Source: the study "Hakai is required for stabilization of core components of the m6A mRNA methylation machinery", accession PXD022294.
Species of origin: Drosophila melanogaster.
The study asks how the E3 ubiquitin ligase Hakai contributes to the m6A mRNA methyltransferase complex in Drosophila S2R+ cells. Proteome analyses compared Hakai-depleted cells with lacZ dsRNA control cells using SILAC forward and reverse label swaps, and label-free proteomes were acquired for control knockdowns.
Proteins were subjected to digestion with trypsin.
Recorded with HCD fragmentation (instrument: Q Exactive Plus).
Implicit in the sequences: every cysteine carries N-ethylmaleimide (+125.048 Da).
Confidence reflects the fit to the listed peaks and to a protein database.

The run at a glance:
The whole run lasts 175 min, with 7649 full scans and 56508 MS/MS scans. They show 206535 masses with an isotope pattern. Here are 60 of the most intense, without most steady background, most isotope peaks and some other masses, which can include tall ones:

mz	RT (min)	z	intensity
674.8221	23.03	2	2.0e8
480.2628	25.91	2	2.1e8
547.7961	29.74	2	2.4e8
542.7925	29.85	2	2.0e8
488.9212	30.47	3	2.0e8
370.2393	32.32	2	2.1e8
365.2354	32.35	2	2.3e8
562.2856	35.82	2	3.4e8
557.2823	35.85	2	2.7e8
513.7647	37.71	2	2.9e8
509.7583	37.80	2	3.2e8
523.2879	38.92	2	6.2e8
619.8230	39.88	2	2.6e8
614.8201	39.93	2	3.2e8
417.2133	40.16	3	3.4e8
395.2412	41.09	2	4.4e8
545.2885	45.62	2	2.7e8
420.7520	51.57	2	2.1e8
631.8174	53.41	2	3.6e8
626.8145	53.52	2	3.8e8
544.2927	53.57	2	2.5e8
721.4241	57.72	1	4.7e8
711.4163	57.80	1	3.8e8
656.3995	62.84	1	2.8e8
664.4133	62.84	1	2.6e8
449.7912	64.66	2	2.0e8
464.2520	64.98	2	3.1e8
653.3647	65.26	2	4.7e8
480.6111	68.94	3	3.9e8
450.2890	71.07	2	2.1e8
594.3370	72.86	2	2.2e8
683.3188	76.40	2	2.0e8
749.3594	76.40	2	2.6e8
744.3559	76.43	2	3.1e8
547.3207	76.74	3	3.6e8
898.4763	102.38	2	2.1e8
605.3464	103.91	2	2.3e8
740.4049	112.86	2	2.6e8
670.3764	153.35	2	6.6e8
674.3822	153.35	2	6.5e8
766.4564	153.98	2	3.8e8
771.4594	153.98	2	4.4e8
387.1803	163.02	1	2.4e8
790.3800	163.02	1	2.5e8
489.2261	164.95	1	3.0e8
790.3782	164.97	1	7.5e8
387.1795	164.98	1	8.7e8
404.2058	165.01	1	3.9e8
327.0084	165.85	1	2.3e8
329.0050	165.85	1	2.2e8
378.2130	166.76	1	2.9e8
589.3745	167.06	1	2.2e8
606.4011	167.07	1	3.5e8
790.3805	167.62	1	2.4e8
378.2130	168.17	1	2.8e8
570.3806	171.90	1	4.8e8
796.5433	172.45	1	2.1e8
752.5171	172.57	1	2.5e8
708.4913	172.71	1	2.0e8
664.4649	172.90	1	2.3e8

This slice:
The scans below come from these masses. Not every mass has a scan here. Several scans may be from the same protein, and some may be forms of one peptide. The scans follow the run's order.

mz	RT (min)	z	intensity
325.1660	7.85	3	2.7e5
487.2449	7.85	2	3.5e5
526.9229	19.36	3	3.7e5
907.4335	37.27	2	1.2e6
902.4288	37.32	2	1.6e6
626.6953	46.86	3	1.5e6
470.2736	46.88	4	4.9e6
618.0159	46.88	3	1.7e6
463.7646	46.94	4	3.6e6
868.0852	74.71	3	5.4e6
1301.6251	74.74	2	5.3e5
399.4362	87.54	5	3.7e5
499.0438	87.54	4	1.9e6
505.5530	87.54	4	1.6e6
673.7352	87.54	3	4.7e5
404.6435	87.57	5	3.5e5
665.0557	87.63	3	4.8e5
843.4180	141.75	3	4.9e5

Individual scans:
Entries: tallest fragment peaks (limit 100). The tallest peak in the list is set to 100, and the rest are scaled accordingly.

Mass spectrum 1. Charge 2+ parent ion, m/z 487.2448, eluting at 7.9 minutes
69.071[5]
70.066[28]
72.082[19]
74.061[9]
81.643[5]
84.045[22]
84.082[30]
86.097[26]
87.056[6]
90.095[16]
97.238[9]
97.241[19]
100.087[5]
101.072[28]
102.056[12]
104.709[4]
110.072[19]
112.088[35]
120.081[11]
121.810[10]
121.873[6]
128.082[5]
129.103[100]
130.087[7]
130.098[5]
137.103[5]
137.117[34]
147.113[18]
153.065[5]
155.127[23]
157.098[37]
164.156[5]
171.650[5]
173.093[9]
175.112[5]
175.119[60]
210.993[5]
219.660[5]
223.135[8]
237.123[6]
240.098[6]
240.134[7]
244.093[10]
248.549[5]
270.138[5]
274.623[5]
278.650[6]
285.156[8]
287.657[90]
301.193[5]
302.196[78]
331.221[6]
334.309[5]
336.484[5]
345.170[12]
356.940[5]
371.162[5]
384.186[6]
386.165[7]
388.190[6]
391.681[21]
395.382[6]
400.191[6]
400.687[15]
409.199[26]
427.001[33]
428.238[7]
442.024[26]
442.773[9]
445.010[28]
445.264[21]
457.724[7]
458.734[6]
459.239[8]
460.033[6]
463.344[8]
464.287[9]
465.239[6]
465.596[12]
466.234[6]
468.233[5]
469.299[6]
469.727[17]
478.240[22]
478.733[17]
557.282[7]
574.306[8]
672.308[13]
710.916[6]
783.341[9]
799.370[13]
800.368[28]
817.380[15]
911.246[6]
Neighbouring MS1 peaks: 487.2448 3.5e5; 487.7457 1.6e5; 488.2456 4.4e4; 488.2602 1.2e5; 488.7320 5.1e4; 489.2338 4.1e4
Annotated peaks: 129.103 a2; 287.657 y4(2+); 175.119 y1; 157.098 b2; 112.088 Imm-R-NH3; 101.072 Imm-Q; 800.368 y6-NH3; 409.199 y6(2+); 84.045 Imm-E-H2O; 478.240 p-H2O(2+); 445.264 y3; 72.082 Imm-V; 478.733 p-NH3(2+); 400.687 y6-NH3(2+); 799.370 b7; 672.308 y5-NH3; 102.056 Imm-E; 345.170 y5(2+); 244.093 int(QD); 285.156 b3; 574.306 y4; 428.238 y3-NH3; 557.282 y4-NH3; 400.191 b7(2+); 87.056 Imm-N; 331.221 y2; 458.734 y7(2+); 278.650 y4-H2O(2+)
Proposed peptide: GVQDENRR
P(correct): 99%
Could also be: none found

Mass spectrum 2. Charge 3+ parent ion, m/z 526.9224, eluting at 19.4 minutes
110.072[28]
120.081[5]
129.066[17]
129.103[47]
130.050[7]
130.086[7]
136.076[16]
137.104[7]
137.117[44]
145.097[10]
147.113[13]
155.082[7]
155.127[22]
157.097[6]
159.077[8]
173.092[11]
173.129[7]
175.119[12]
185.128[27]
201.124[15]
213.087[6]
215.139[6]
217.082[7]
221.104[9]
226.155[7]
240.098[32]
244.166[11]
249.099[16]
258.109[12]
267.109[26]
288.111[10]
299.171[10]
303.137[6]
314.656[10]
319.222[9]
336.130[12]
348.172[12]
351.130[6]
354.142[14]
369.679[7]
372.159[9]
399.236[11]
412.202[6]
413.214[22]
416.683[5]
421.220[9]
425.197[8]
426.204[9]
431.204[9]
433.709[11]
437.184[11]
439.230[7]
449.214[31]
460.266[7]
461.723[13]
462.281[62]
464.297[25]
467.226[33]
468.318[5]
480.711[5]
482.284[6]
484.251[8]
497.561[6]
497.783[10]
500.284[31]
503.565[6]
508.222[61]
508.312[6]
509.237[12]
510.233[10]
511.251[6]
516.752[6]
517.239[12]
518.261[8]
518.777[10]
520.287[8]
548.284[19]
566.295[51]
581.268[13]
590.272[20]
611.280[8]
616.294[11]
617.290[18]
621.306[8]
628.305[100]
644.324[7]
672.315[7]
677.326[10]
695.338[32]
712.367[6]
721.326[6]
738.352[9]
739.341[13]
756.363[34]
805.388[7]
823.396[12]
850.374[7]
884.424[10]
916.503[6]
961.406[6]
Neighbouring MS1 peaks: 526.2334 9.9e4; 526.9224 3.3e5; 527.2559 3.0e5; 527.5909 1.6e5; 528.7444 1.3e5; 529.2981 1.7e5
Annotated peaks: 628.305 y5; 566.295 b5; 756.363 y6; 467.226 b4; 695.338 b6; 449.214 b4-H2O; 110.072 Imm-H; 185.128 y1; 267.109 b2; 413.214 y3; 548.284 b5-H2O; 249.099 b2-H2O; 354.142 b3; 739.341 y6-NH3; 823.396 b7; 348.172 b6(2+); 336.130 b3-H2O; 433.709 y7-H2O(2+); 299.171 y2; 677.326 b6-H2O; 510.233 y4-NH3; 884.424 y7; 314.656 y5(2+); 738.352 y6-H2O; 611.280 y5-NH3; 439.230 a4; 805.388 b7-H2O; 369.679 y6-H2O(2+); 412.202 b7(2+)
Proposed peptide: EHSLVEQQTNNNR[Label:13C(6)15N(4)]
P(correct): 99%
Could also be: none found

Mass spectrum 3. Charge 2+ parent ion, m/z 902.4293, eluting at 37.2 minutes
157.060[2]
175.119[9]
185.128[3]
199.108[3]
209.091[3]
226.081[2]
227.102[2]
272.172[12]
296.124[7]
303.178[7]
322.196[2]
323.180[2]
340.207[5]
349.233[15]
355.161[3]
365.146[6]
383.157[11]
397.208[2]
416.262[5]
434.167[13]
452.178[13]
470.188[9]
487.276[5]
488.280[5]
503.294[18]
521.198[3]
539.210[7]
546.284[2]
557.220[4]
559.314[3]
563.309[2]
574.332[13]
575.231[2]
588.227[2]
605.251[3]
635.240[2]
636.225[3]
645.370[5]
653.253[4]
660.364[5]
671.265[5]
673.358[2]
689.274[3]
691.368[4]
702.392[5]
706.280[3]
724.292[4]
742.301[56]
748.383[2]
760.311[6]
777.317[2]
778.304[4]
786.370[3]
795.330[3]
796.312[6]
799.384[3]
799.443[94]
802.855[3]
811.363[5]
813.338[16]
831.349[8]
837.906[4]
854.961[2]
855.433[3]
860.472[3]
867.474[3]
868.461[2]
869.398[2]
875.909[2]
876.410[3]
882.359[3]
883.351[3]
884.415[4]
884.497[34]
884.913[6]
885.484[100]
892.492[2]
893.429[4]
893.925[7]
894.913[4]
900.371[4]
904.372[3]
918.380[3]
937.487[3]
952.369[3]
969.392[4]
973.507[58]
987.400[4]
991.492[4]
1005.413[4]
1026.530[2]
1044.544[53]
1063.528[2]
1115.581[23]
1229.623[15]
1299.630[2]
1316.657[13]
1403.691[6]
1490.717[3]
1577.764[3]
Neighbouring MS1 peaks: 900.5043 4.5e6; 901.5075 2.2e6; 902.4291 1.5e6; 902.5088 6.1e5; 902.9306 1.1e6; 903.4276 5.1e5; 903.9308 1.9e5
Annotated peaks: 799.443 y8; 973.507 y10; 742.301 b8-H2O; 1044.544 y11; 1115.581 y12; 503.294 y4; 813.338 b9-H2O; 1229.623 y13; 574.332 y5; 1316.657 y14; 383.157 b4-H2O; 470.188 b5-H2O; 175.119 y1; 831.349 b9; 303.178 y2; 296.124 b3-H2O; 893.925 p-H2O(2+) isotope; 1403.691 y15; 760.311 b8; 702.392 y7; 645.370 y6; 416.262 y3; 671.265 b7-H2O; 893.429 p-H2O(2+); 1005.413 b11; 900.371 b10-H2O; 987.400 b11-H2O; 837.906 y18(2+); 557.220 b6-H2O; 1490.717 y16; 199.108 a2; 1577.764 y17; 689.274 b7; 209.091 b2-H2O; 918.380 b10; 227.102 b2; 575.231 b6; 868.461 y9-H2O; 1026.530 y11-H2O; 1299.630 y14-NH3
Proposed peptide: EPSSSSNAASSPGAASLQR
P(correct): 99%
Could also be: none found

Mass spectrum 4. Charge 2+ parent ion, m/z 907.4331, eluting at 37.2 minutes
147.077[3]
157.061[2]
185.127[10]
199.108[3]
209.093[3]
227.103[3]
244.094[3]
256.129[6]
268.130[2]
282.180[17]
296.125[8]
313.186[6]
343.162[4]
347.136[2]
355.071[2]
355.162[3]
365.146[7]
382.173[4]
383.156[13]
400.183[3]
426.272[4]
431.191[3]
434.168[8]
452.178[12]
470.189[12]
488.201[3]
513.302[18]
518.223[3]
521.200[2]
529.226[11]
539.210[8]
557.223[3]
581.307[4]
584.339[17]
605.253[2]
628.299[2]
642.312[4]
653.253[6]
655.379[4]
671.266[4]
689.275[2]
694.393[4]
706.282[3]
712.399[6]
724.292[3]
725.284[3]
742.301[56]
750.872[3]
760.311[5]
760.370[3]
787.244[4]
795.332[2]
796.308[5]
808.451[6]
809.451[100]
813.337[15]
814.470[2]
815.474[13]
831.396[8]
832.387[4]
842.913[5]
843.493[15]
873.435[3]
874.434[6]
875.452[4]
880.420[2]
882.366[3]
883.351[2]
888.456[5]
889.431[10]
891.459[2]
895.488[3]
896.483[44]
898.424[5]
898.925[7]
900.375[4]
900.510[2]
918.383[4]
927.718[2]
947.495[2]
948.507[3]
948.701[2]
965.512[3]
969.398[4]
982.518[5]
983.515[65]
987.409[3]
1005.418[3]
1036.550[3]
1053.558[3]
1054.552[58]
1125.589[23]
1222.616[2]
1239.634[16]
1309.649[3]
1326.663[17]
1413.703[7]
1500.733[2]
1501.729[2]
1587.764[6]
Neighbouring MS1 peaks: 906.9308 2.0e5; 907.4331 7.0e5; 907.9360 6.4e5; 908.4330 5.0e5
Relative to scan 3, the neutral mass is about 10.01 Da heavier. Recurring here: that scan's b2, b7, b8, b10 and b11. Moved by the same mass: that scan's y1 to 185.127, y2 to 313.186, y3 to 426.272, y4 to 513.302, y5 to 584.339.
Annotated peaks: 809.451 y8; 983.515 y10; 1054.552 y11; 742.301 b8-H2O; 896.483 y9; 1125.589 y12; 513.302 y4; 584.339 y5; 1326.663 y14; 1239.634 y13; 813.337 b9-H2O; 383.156 b4-H2O; 470.189 b5-H2O; 185.127 y1; 296.125 b3-H2O; 1413.703 y15; 898.925 p-NH3(2+); 313.186 y2; 712.399 y7; 1587.764 y17; 760.311 b8; 842.913 y18(2+); 898.424 p-H2O(2+); 671.266 b7-H2O; 426.272 y3; 918.383 b10; 694.393 y7-H2O; 343.162 int(ASSP); 900.375 b10-H2O; 655.379 y6; 987.409 b11-H2O; 1005.418 b11; 209.093 b2-H2O; 1309.649 y14-NH3; 750.872 y16(2+); 227.103 b2; 1036.550 y11-H2O; 965.512 y10-H2O; 557.223 b6-H2O; 199.108 a2; 488.201 b5; 1501.729 y16 isotope; 1222.616 y13-NH3; 1500.733 y16; 689.275 b7
Proposed peptide: EPSSSSNAASSPGAASLQR[Label:13C(6)15N(4)]
P(correct): 99%
Could also be: none found

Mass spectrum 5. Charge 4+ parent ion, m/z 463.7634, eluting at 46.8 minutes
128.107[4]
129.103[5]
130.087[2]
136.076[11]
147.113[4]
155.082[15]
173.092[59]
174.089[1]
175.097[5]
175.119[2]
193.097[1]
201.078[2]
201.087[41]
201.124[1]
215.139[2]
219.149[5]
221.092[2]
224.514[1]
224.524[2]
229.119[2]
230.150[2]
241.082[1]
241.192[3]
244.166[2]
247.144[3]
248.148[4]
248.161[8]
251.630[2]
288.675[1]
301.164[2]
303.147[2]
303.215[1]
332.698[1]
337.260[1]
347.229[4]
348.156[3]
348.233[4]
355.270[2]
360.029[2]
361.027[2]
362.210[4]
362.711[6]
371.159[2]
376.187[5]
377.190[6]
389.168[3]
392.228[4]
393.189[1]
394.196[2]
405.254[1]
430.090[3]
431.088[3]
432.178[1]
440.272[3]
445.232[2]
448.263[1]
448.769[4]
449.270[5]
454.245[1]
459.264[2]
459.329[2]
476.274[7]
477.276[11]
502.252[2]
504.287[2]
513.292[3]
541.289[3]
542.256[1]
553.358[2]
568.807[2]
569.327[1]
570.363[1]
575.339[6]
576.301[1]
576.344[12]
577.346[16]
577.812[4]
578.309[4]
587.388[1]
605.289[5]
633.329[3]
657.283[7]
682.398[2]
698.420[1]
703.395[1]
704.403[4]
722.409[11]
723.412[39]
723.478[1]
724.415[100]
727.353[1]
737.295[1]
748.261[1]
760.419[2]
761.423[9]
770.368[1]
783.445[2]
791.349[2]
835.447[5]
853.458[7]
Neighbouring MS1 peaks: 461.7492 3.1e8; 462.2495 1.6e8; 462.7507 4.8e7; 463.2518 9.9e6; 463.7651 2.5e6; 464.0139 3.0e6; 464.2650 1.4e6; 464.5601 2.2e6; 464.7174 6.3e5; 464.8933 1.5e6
Annotated peaks: 853.458 y14-H2O(2+); 578.309 y9(2+) isotope; 392.228 y6(2+); 448.769 y7(2+); 577.812 y9(2+); 633.329 y10-NH3(2+); 513.292 y8(2+); 440.272 y3; 355.270 b3; 568.807 y9-H2O(2+); 504.287 y8-H2O(2+); 175.119 y1; 783.445 y6; 682.398 y5; 459.264 p-H2O(4+); 553.358 y4; 337.260 b3-H2O; 332.698 y5-H2O(2+); 303.215 y2; 570.363 b5; 698.420 b6
Proposed peptide: KLLSQQEELTELHKR
P(correct): 90%
Could also be: none found
Another precursor seems to contribute: HNHLVADPWM[Oxidation]R/3 at m/z 464.56, with 389.168 b3; 502.252 b4; 605.289 y4; 791.349 y6

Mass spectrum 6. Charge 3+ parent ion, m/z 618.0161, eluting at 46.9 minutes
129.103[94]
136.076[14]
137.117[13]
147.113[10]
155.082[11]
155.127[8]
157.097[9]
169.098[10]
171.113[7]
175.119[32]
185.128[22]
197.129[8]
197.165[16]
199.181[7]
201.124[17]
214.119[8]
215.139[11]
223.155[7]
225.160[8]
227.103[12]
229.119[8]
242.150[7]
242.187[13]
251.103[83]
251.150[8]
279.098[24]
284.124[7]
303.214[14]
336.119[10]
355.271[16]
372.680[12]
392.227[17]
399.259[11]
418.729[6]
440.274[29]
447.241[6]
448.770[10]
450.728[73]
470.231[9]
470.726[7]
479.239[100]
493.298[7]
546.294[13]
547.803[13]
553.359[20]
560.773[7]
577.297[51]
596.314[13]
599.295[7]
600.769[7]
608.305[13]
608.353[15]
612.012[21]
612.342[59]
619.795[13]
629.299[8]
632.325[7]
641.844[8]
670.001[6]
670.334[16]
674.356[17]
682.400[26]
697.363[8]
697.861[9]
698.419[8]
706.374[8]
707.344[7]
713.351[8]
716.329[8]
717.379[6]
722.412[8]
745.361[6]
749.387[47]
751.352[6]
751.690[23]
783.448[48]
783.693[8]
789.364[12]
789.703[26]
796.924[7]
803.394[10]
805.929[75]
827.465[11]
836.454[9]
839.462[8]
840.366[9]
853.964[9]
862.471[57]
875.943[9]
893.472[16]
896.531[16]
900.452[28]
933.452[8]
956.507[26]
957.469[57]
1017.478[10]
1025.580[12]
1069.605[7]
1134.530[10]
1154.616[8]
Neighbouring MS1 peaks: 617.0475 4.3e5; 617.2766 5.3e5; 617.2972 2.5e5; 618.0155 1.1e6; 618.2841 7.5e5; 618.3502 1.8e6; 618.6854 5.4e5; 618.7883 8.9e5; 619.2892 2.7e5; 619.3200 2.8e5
Same neutral mass as scan 5, in a different charge state and at about the same time. The peaks in common include scan 5's y1, y2, y3, y4, y5, y6, y6(2+) and y7(2+).
Annotated peaks: 805.929 y13(2+); 612.342 p-NH3(3+); 862.471 y14(2+); 783.448 y6; 749.387 y12(2+); 175.119 y1; 440.274 y3; 682.400 y5; 956.507 b8; 612.012 p-H2O(3+); 553.359 y4; 392.227 y6(2+); 355.271 b3; 896.531 y7; 303.214 y2; 242.187 b2; 1025.580 y8; 827.465 b7; 448.770 y7(2+); 697.861 y11-NH3(2+) isotope; 853.964 y14-NH3(2+); 697.363 y11-NH3(2+); 839.462 b14(2+); 1154.616 y9; 641.844 y10(2+); 698.419 b6; 225.160 b2-NH3; 796.924 y13-H2O(2+)
Proposed peptide: KLLSQQEELTELHKR
P(correct): 99%
Could also be: none found

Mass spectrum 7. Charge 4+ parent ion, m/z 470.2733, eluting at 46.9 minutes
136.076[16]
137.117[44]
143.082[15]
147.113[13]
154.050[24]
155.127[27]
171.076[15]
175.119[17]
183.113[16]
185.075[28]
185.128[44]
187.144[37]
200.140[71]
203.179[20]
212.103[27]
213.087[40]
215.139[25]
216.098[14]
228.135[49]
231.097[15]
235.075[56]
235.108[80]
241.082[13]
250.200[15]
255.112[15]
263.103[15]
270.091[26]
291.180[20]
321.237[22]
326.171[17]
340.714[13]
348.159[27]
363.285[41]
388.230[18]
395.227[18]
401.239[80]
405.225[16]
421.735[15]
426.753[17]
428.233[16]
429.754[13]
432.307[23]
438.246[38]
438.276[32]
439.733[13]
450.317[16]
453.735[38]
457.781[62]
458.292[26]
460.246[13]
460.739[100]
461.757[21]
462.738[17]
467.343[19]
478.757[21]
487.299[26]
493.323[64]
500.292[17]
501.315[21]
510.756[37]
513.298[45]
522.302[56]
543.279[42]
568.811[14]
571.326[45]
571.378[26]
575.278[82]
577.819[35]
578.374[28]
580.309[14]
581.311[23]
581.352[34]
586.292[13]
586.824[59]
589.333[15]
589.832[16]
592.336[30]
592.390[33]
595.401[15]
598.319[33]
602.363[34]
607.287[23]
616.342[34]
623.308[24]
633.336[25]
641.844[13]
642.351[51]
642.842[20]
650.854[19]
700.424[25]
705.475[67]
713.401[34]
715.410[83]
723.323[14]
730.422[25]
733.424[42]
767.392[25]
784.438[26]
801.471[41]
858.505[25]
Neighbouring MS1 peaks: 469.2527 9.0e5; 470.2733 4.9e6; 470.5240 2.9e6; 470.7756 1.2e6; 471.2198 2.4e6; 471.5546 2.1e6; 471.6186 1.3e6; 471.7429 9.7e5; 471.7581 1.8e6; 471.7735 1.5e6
Annotated peaks: 401.239 y6(2+); 457.781 y7(2+); 586.824 y9(2+); 522.302 y8(2+); 513.298 y8-H2O(2+); 185.128 y1; 363.285 b3; 801.471 y6; 577.819 y9-H2O(2+); 578.374 b5; 571.378 y4; 458.292 y3; 784.438 y6-NH3; 700.424 y5; 432.307 b4-H2O; 581.311 b10-NH3(2+); 321.237 y2; 650.854 y10(2+); 450.317 b4; 589.832 b10(2+); 250.200 b2; 641.844 y10-H2O(2+)
Proposed peptide: K[Label:13C(6)15N(2)]LLSQQEELTELHK[Label:13C(6)15N(2)]R[Label:13C(6)15N(4)]
P(correct): 99%
Could also be: none found

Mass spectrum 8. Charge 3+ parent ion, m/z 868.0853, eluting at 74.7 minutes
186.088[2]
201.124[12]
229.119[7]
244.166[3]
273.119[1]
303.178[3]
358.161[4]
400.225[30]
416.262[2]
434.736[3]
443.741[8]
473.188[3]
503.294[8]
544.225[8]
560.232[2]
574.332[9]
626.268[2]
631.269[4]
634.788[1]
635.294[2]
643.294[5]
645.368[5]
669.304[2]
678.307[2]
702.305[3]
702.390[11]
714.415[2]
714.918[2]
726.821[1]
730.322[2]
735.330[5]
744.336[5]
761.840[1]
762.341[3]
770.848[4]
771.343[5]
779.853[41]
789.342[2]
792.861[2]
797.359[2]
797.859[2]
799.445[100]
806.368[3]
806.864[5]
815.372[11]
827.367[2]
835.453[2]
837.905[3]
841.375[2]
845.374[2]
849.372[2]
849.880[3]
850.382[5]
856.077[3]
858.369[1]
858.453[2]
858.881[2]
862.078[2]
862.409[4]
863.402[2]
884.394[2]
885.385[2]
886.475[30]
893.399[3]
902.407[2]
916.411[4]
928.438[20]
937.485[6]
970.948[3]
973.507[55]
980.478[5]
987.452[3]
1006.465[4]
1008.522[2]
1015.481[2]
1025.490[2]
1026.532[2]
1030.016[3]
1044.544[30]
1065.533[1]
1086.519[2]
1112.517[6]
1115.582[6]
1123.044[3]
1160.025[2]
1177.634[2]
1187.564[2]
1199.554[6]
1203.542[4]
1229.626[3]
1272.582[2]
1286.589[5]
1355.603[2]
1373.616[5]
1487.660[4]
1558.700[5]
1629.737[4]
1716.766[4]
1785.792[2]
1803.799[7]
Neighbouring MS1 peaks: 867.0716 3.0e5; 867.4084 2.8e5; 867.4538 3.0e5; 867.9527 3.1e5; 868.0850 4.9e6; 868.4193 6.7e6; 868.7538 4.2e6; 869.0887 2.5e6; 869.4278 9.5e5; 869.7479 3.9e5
Against scan 3, this peptide measures about 798.39 Da heavier. Recurring here: that scan's y6, y7, y8, y10, y11, y12, y13 and y18(2+). Moved by the same mass: that scan's b2 to 1025.490 (b9 here), b6 to 1373.616 (b13 here), b7 to 1487.660 (b14 here), b8 to 1558.700 (b15 here), b9 to 1629.737 (b16 here).
Annotated peaks: 799.445 y8; 973.507 y10; 779.853 b15(2+); 1044.544 y11; 400.225 y8(2+); 886.475 y9; 928.438 b8; 201.124 a2; 702.390 y7; 815.372 b16(2+); 574.332 y5; 544.225 b5; 503.294 y4; 443.741 y9(2+); 1803.799 b18; 229.119 b2; 1115.582 y12; 1199.554 b11; 1112.517 b10; 744.336 b14(2+); 850.382 b17-NH3(2+); 1286.589 b12; 1373.616 b13; 980.478 y20(2+); 643.294 b6; 771.343 b15-NH3(2+); 1558.700 b15; 735.330 b14-H2O(2+); 645.368 y6; 806.864 b16-NH3(2+); 770.848 b15-H2O(2+); 1629.737 b16; 1487.660 b14; 358.161 b3; 1716.766 b17; 862.409 p-NH3(3+); 473.188 b4; 849.880 b17-H2O(2+); 893.399 b18-H2O(2+); 434.736 y9-H2O(2+); 303.178 y2; 1030.016 y21(2+); 806.368 b16-H2O(2+); 1229.626 y13; 837.905 y18(2+); 1123.044 y23(2+); 858.881 b17(2+); 416.262 y3; 1026.532 y11-H2O; 678.307 b13-H2O(2+); 1355.603 b13-H2O; 1785.792 b18-H2O; 186.088 int(NA); 1187.564 y24(2+); 902.407 b18(2+); 862.078 p-H2O(3+); 560.232 int(PSSSSN); 1025.490 b9; 635.294 b12-H2O(2+) isotope; 273.119 int(SNA); 634.788 b12-H2O(2+); 1065.533 y22(2+)
Proposed peptide: DLEDAVREPSSSSNAASSPGAASLQR
P(correct): 99%
Could also be: none found

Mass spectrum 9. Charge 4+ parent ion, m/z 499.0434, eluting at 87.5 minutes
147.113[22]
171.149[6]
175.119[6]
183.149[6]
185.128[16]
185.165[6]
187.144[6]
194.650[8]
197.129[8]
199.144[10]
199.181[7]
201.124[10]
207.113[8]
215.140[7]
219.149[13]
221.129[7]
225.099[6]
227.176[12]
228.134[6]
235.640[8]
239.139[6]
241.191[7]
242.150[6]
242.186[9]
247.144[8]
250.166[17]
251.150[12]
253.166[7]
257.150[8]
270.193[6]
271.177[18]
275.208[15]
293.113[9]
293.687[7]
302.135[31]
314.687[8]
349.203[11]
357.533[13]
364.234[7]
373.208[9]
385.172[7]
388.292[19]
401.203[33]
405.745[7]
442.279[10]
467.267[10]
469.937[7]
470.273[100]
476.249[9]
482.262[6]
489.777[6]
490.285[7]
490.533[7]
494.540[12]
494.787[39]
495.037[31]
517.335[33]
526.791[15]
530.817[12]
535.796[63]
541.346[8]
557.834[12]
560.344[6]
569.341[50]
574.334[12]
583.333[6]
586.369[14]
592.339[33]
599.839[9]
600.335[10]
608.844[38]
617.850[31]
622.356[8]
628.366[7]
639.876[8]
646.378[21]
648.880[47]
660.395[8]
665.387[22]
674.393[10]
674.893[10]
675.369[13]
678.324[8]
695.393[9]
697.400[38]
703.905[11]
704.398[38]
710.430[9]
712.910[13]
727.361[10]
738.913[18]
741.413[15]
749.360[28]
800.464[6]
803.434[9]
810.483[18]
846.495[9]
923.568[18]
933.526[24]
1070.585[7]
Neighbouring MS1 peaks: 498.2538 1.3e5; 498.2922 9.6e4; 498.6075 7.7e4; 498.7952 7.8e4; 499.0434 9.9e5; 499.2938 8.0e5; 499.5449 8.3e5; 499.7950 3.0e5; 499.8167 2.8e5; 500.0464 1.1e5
Annotated peaks: 470.273 b4; 535.796 y9(2+); 569.341 b5; 648.880 y11(2+); 494.787 p-NH3(4+); 608.844 b11-H2O(2+); 704.398 y12-NH3(2+); 697.400 b6; 592.339 y10(2+); 517.335 y4; 617.850 b11(2+); 495.037 p-NH3(4+) isotope; 933.526 y8; 665.387 b12-H2O(2+); 147.113 y1; 646.378 y5; 388.292 y3; 810.483 b7; 738.913 b13(2+); 923.568 b8; 250.166 y4-H2O(2+); 275.208 y2; 526.791 y9-H2O(2+); 712.910 y12(2+); 357.533 y9(3+); 494.540 p-H2O(4+); 227.176 int(LL); 251.150 int(LH); 574.334 b10(2+); 530.817 b9(2+); 703.905 y12-H2O(2+); 349.203 b6(2+); 674.893 b12(2+) isotope; 674.393 b12(2+); 201.124 int(SL); 467.267 y8(2+); 442.279 a4; 803.434 b14(2+); 242.186 int(LK); 846.495 y7; 235.640 b4(2+); 194.650 y3(2+); 639.876 y11-H2O(2+); 314.687 y5-H2O(2+); 541.346 a5; 628.366 y5-H2O; 1070.585 y9; 253.166 b2-NH3; 405.745 b7(2+); 199.181 int(LL-CO); 364.234 int(LLH); 583.333 y10-H2O(2+); 225.099 int(HS); 242.150 int(QL); 270.193 b2; 228.134 int(VQ)
Proposed peptide: LRAEVQLLHSSLEELKK
P(correct): 99%
Could also be: none found

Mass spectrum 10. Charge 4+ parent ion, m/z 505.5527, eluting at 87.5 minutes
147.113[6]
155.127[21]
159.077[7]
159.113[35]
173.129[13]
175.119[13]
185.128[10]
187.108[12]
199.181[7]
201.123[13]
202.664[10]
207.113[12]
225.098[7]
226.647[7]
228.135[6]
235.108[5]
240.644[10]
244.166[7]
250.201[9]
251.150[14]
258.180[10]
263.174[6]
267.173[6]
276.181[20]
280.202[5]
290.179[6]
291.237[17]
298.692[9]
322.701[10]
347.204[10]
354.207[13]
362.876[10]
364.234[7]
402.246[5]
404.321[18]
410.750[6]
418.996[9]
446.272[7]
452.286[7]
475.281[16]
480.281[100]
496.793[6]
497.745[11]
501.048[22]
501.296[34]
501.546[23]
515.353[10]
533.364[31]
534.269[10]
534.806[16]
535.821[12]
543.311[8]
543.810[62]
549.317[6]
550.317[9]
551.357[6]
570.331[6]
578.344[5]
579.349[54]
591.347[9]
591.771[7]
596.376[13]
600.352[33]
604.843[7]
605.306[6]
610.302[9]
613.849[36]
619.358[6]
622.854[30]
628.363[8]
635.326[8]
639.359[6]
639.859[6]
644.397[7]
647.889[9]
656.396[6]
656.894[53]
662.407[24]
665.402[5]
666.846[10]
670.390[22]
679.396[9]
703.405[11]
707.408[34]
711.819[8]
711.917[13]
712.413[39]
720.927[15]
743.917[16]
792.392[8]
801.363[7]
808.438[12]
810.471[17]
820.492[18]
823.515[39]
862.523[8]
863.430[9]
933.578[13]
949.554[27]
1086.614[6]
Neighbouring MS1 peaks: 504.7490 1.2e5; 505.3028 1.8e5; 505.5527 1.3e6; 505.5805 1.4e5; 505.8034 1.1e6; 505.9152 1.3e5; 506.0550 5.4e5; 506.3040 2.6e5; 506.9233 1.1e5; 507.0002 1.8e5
Annotated peaks: 480.281 b4; 543.810 y9(2+); 579.349 b5; 656.894 y11(2+); 712.413 y12-NH3(2+); 613.849 b11-H2O(2+); 707.408 b6; 501.296 p-NH3(4+); 600.352 y10(2+); 533.364 y4; 622.854 b11(2+); 949.554 y8; 662.407 y5; 501.546 p-NH3(4+) isotope; 501.048 p-H2O(4+); 670.390 b12-H2O(2+); 155.127 y1; 404.321 y3; 820.492 b7; 291.237 y2; 743.917 b13(2+); 534.806 y9-H2O(2+); 475.281 y8(2+); 720.927 y12(2+); 251.150 int(LH); 711.917 y12-H2O(2+); 173.129 int(SL-CO); 933.578 b8; 201.123 int(SL); 354.207 b6(2+); 535.821 b9(2+); 808.438 b14(2+); 362.876 y9(3+); 258.180 y4-H2O(2+); 202.664 y3(2+); 240.644 b4(2+); 322.701 y5-H2O(2+); 515.353 y4-H2O; 647.889 y11-H2O(2+); 250.201 int(LK[Label:13C(6)15N(2)]); 591.347 y10-H2O(2+); 679.396 b12(2+); 862.523 y7; 644.397 y5-H2O; 452.286 a4; 364.234 int(LLH); 225.098 int(HS); 290.179 b5(2+); 1086.614 y9; 410.750 b7(2+); 570.331 b10-H2O(2+); 228.135 int(VQ); 551.357 a5; 263.174 b2-NH3; 280.202 b2
Proposed peptide: LR[Label:13C(6)15N(4)]AEVQLLHSSLEELK[Label:13C(6)15N(2)]K[Label:13C(6)15N(2)]
P(correct): 99%
Could also be: none found

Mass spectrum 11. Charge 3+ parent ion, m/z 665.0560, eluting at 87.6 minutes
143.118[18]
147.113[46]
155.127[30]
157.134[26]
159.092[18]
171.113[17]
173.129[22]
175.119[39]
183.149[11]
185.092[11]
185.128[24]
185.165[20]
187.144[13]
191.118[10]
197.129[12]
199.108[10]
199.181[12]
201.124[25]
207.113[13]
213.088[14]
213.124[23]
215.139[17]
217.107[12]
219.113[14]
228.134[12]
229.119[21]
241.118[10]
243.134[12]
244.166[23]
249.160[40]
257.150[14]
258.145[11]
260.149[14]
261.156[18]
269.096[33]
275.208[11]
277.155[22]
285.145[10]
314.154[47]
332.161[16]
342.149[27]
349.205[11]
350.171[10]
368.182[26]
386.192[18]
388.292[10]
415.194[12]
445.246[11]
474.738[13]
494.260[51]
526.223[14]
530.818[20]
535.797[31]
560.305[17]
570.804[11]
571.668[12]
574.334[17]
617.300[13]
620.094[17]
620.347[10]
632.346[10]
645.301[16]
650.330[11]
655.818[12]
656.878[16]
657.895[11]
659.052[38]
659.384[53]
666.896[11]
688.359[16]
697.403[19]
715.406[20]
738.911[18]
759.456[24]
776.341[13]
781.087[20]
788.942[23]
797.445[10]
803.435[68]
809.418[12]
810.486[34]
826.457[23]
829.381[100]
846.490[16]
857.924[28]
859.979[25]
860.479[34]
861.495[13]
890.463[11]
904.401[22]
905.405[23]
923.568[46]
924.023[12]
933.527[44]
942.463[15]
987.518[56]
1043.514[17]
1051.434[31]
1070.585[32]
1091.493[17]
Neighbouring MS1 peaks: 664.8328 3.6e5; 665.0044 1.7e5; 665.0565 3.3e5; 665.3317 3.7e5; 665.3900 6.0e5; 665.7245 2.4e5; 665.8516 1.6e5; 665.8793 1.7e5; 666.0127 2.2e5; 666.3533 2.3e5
Same neutral mass as scan 9, in a different charge state and at about the same time. Shared peaks include scan 9's b14(2+), y1, y2, y3, y7, y8, y9 and y9(2+).
Annotated peaks: 803.435 b14(2+); 659.384 p-NH3(3+); 147.113 y1; 923.568 b8; 933.527 y8; 659.052 p-H2O(3+); 860.479 b15(2+) isotope; 810.486 b7; 1070.585 y9; 535.797 y9(2+); 859.979 b15(2+); 759.456 y6; 530.818 b9(2+); 697.403 b6; 738.911 b13(2+); 574.334 b10(2+); 846.490 y7; 924.023 b16(2+); 275.208 y2; 349.205 b6(2+); 388.292 y3
Proposed peptide: LRAEVQLLHSSLEELKK
P(correct): 98%
Could also be: none found

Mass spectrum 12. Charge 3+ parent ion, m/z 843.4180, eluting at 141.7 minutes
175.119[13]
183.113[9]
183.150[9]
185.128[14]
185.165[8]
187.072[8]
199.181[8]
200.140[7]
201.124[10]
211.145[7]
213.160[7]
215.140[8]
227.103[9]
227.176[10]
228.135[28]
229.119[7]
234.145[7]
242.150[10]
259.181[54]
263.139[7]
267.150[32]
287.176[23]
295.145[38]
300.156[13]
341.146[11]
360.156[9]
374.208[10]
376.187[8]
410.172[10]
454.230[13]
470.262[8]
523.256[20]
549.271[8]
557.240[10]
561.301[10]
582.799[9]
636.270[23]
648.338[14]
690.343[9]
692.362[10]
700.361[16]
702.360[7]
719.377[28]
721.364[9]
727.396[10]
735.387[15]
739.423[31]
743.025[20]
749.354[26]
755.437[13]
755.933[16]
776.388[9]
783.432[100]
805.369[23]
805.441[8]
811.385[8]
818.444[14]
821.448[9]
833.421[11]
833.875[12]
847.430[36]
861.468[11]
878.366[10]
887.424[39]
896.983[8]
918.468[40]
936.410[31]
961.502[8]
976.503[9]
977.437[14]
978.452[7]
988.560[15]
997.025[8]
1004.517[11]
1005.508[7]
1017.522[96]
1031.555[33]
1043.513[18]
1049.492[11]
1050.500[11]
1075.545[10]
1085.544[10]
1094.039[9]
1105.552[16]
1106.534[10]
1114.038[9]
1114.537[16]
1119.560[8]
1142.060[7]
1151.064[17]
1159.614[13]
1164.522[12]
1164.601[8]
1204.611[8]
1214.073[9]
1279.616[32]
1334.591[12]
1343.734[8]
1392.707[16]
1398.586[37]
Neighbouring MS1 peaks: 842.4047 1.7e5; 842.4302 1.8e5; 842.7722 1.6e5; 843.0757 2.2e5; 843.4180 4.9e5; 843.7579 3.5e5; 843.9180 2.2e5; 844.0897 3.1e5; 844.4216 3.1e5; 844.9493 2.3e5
Annotated peaks: 918.468 y8; 847.430 y7; 1031.555 y9; 228.135 b2; 749.354 b13(2+); 1043.513 y18(2+); 1151.064 y20(2+); 1114.537 b20-NH3(2+); 700.361 y6; 1159.614 y10; 1094.039 y19(2+); 1114.038 b20-H2O(2+); 1343.734 y12; 1142.060 y20-H2O(2+); 200.140 a2
Proposed peptide: LNNTM[Oxidation]LDEHTALQLAFSSLEEK[Label:13C(6)15N(2)]
P(correct): 90%
Could also be: none found

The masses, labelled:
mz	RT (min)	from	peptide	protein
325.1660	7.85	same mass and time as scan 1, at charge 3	GVQDENRR	Atg16
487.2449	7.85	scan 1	GVQDENRR	Atg16
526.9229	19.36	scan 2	EHSLVEQQTNNNR[Label:13C(6)15N(4)]	Atg16
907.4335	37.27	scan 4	EPSSSSNAASSPGAASLQR[Label:13C(6)15N(4)]	Atg16
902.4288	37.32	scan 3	EPSSSSNAASSPGAASLQR	Atg16
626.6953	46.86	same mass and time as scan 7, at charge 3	K[Label:13C(6)15N(2)]LLSQQEELTELHK[Label:13C(6)15N(2)]R[Label:13C(6)15N(4)]	Atg16
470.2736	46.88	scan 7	K[Label:13C(6)15N(2)]LLSQQEELTELHK[Label:13C(6)15N(2)]R[Label:13C(6)15N(4)]	Atg16
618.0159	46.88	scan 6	KLLSQQEELTELHKR	Atg16
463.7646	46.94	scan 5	KLLSQQEELTELHKR	Atg16
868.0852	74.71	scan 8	DLEDAVREPSSSSNAASSPGAASLQR	Atg16
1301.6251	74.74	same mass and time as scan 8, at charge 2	DLEDAVREPSSSSNAASSPGAASLQR	Atg16
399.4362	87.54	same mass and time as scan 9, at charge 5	LRAEVQLLHSSLEELKK	Atg16
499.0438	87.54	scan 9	LRAEVQLLHSSLEELKK	Atg16
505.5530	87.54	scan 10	LR[Label:13C(6)15N(4)]AEVQLLHSSLEELK[Label:13C(6)15N(2)]K[Label:13C(6)15N(2)]	Atg16
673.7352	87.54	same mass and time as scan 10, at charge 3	LR[Label:13C(6)15N(4)]AEVQLLHSSLEELK[Label:13C(6)15N(2)]K[Label:13C(6)15N(2)]	Atg16
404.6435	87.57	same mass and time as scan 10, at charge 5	LR[Label:13C(6)15N(4)]AEVQLLHSSLEELK[Label:13C(6)15N(2)]K[Label:13C(6)15N(2)]	Atg16
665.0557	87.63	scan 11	LRAEVQLLHSSLEELKK	Atg16
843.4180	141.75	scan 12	LNNTM[Oxidation]LDEHTALQLAFSSLEEK[Label:13C(6)15N(2)]	Atg16

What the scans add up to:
- Scans 1, 2, 3, 4, 5, 6, 7, 8, 9, 10, 11 and 12: 7 peptides of Autophagy-related 16, isoform F (Atg16, B7Z0R7). These scans cover residues 79-93, 119-170, 173-180 and 222-247 of its 612 residues.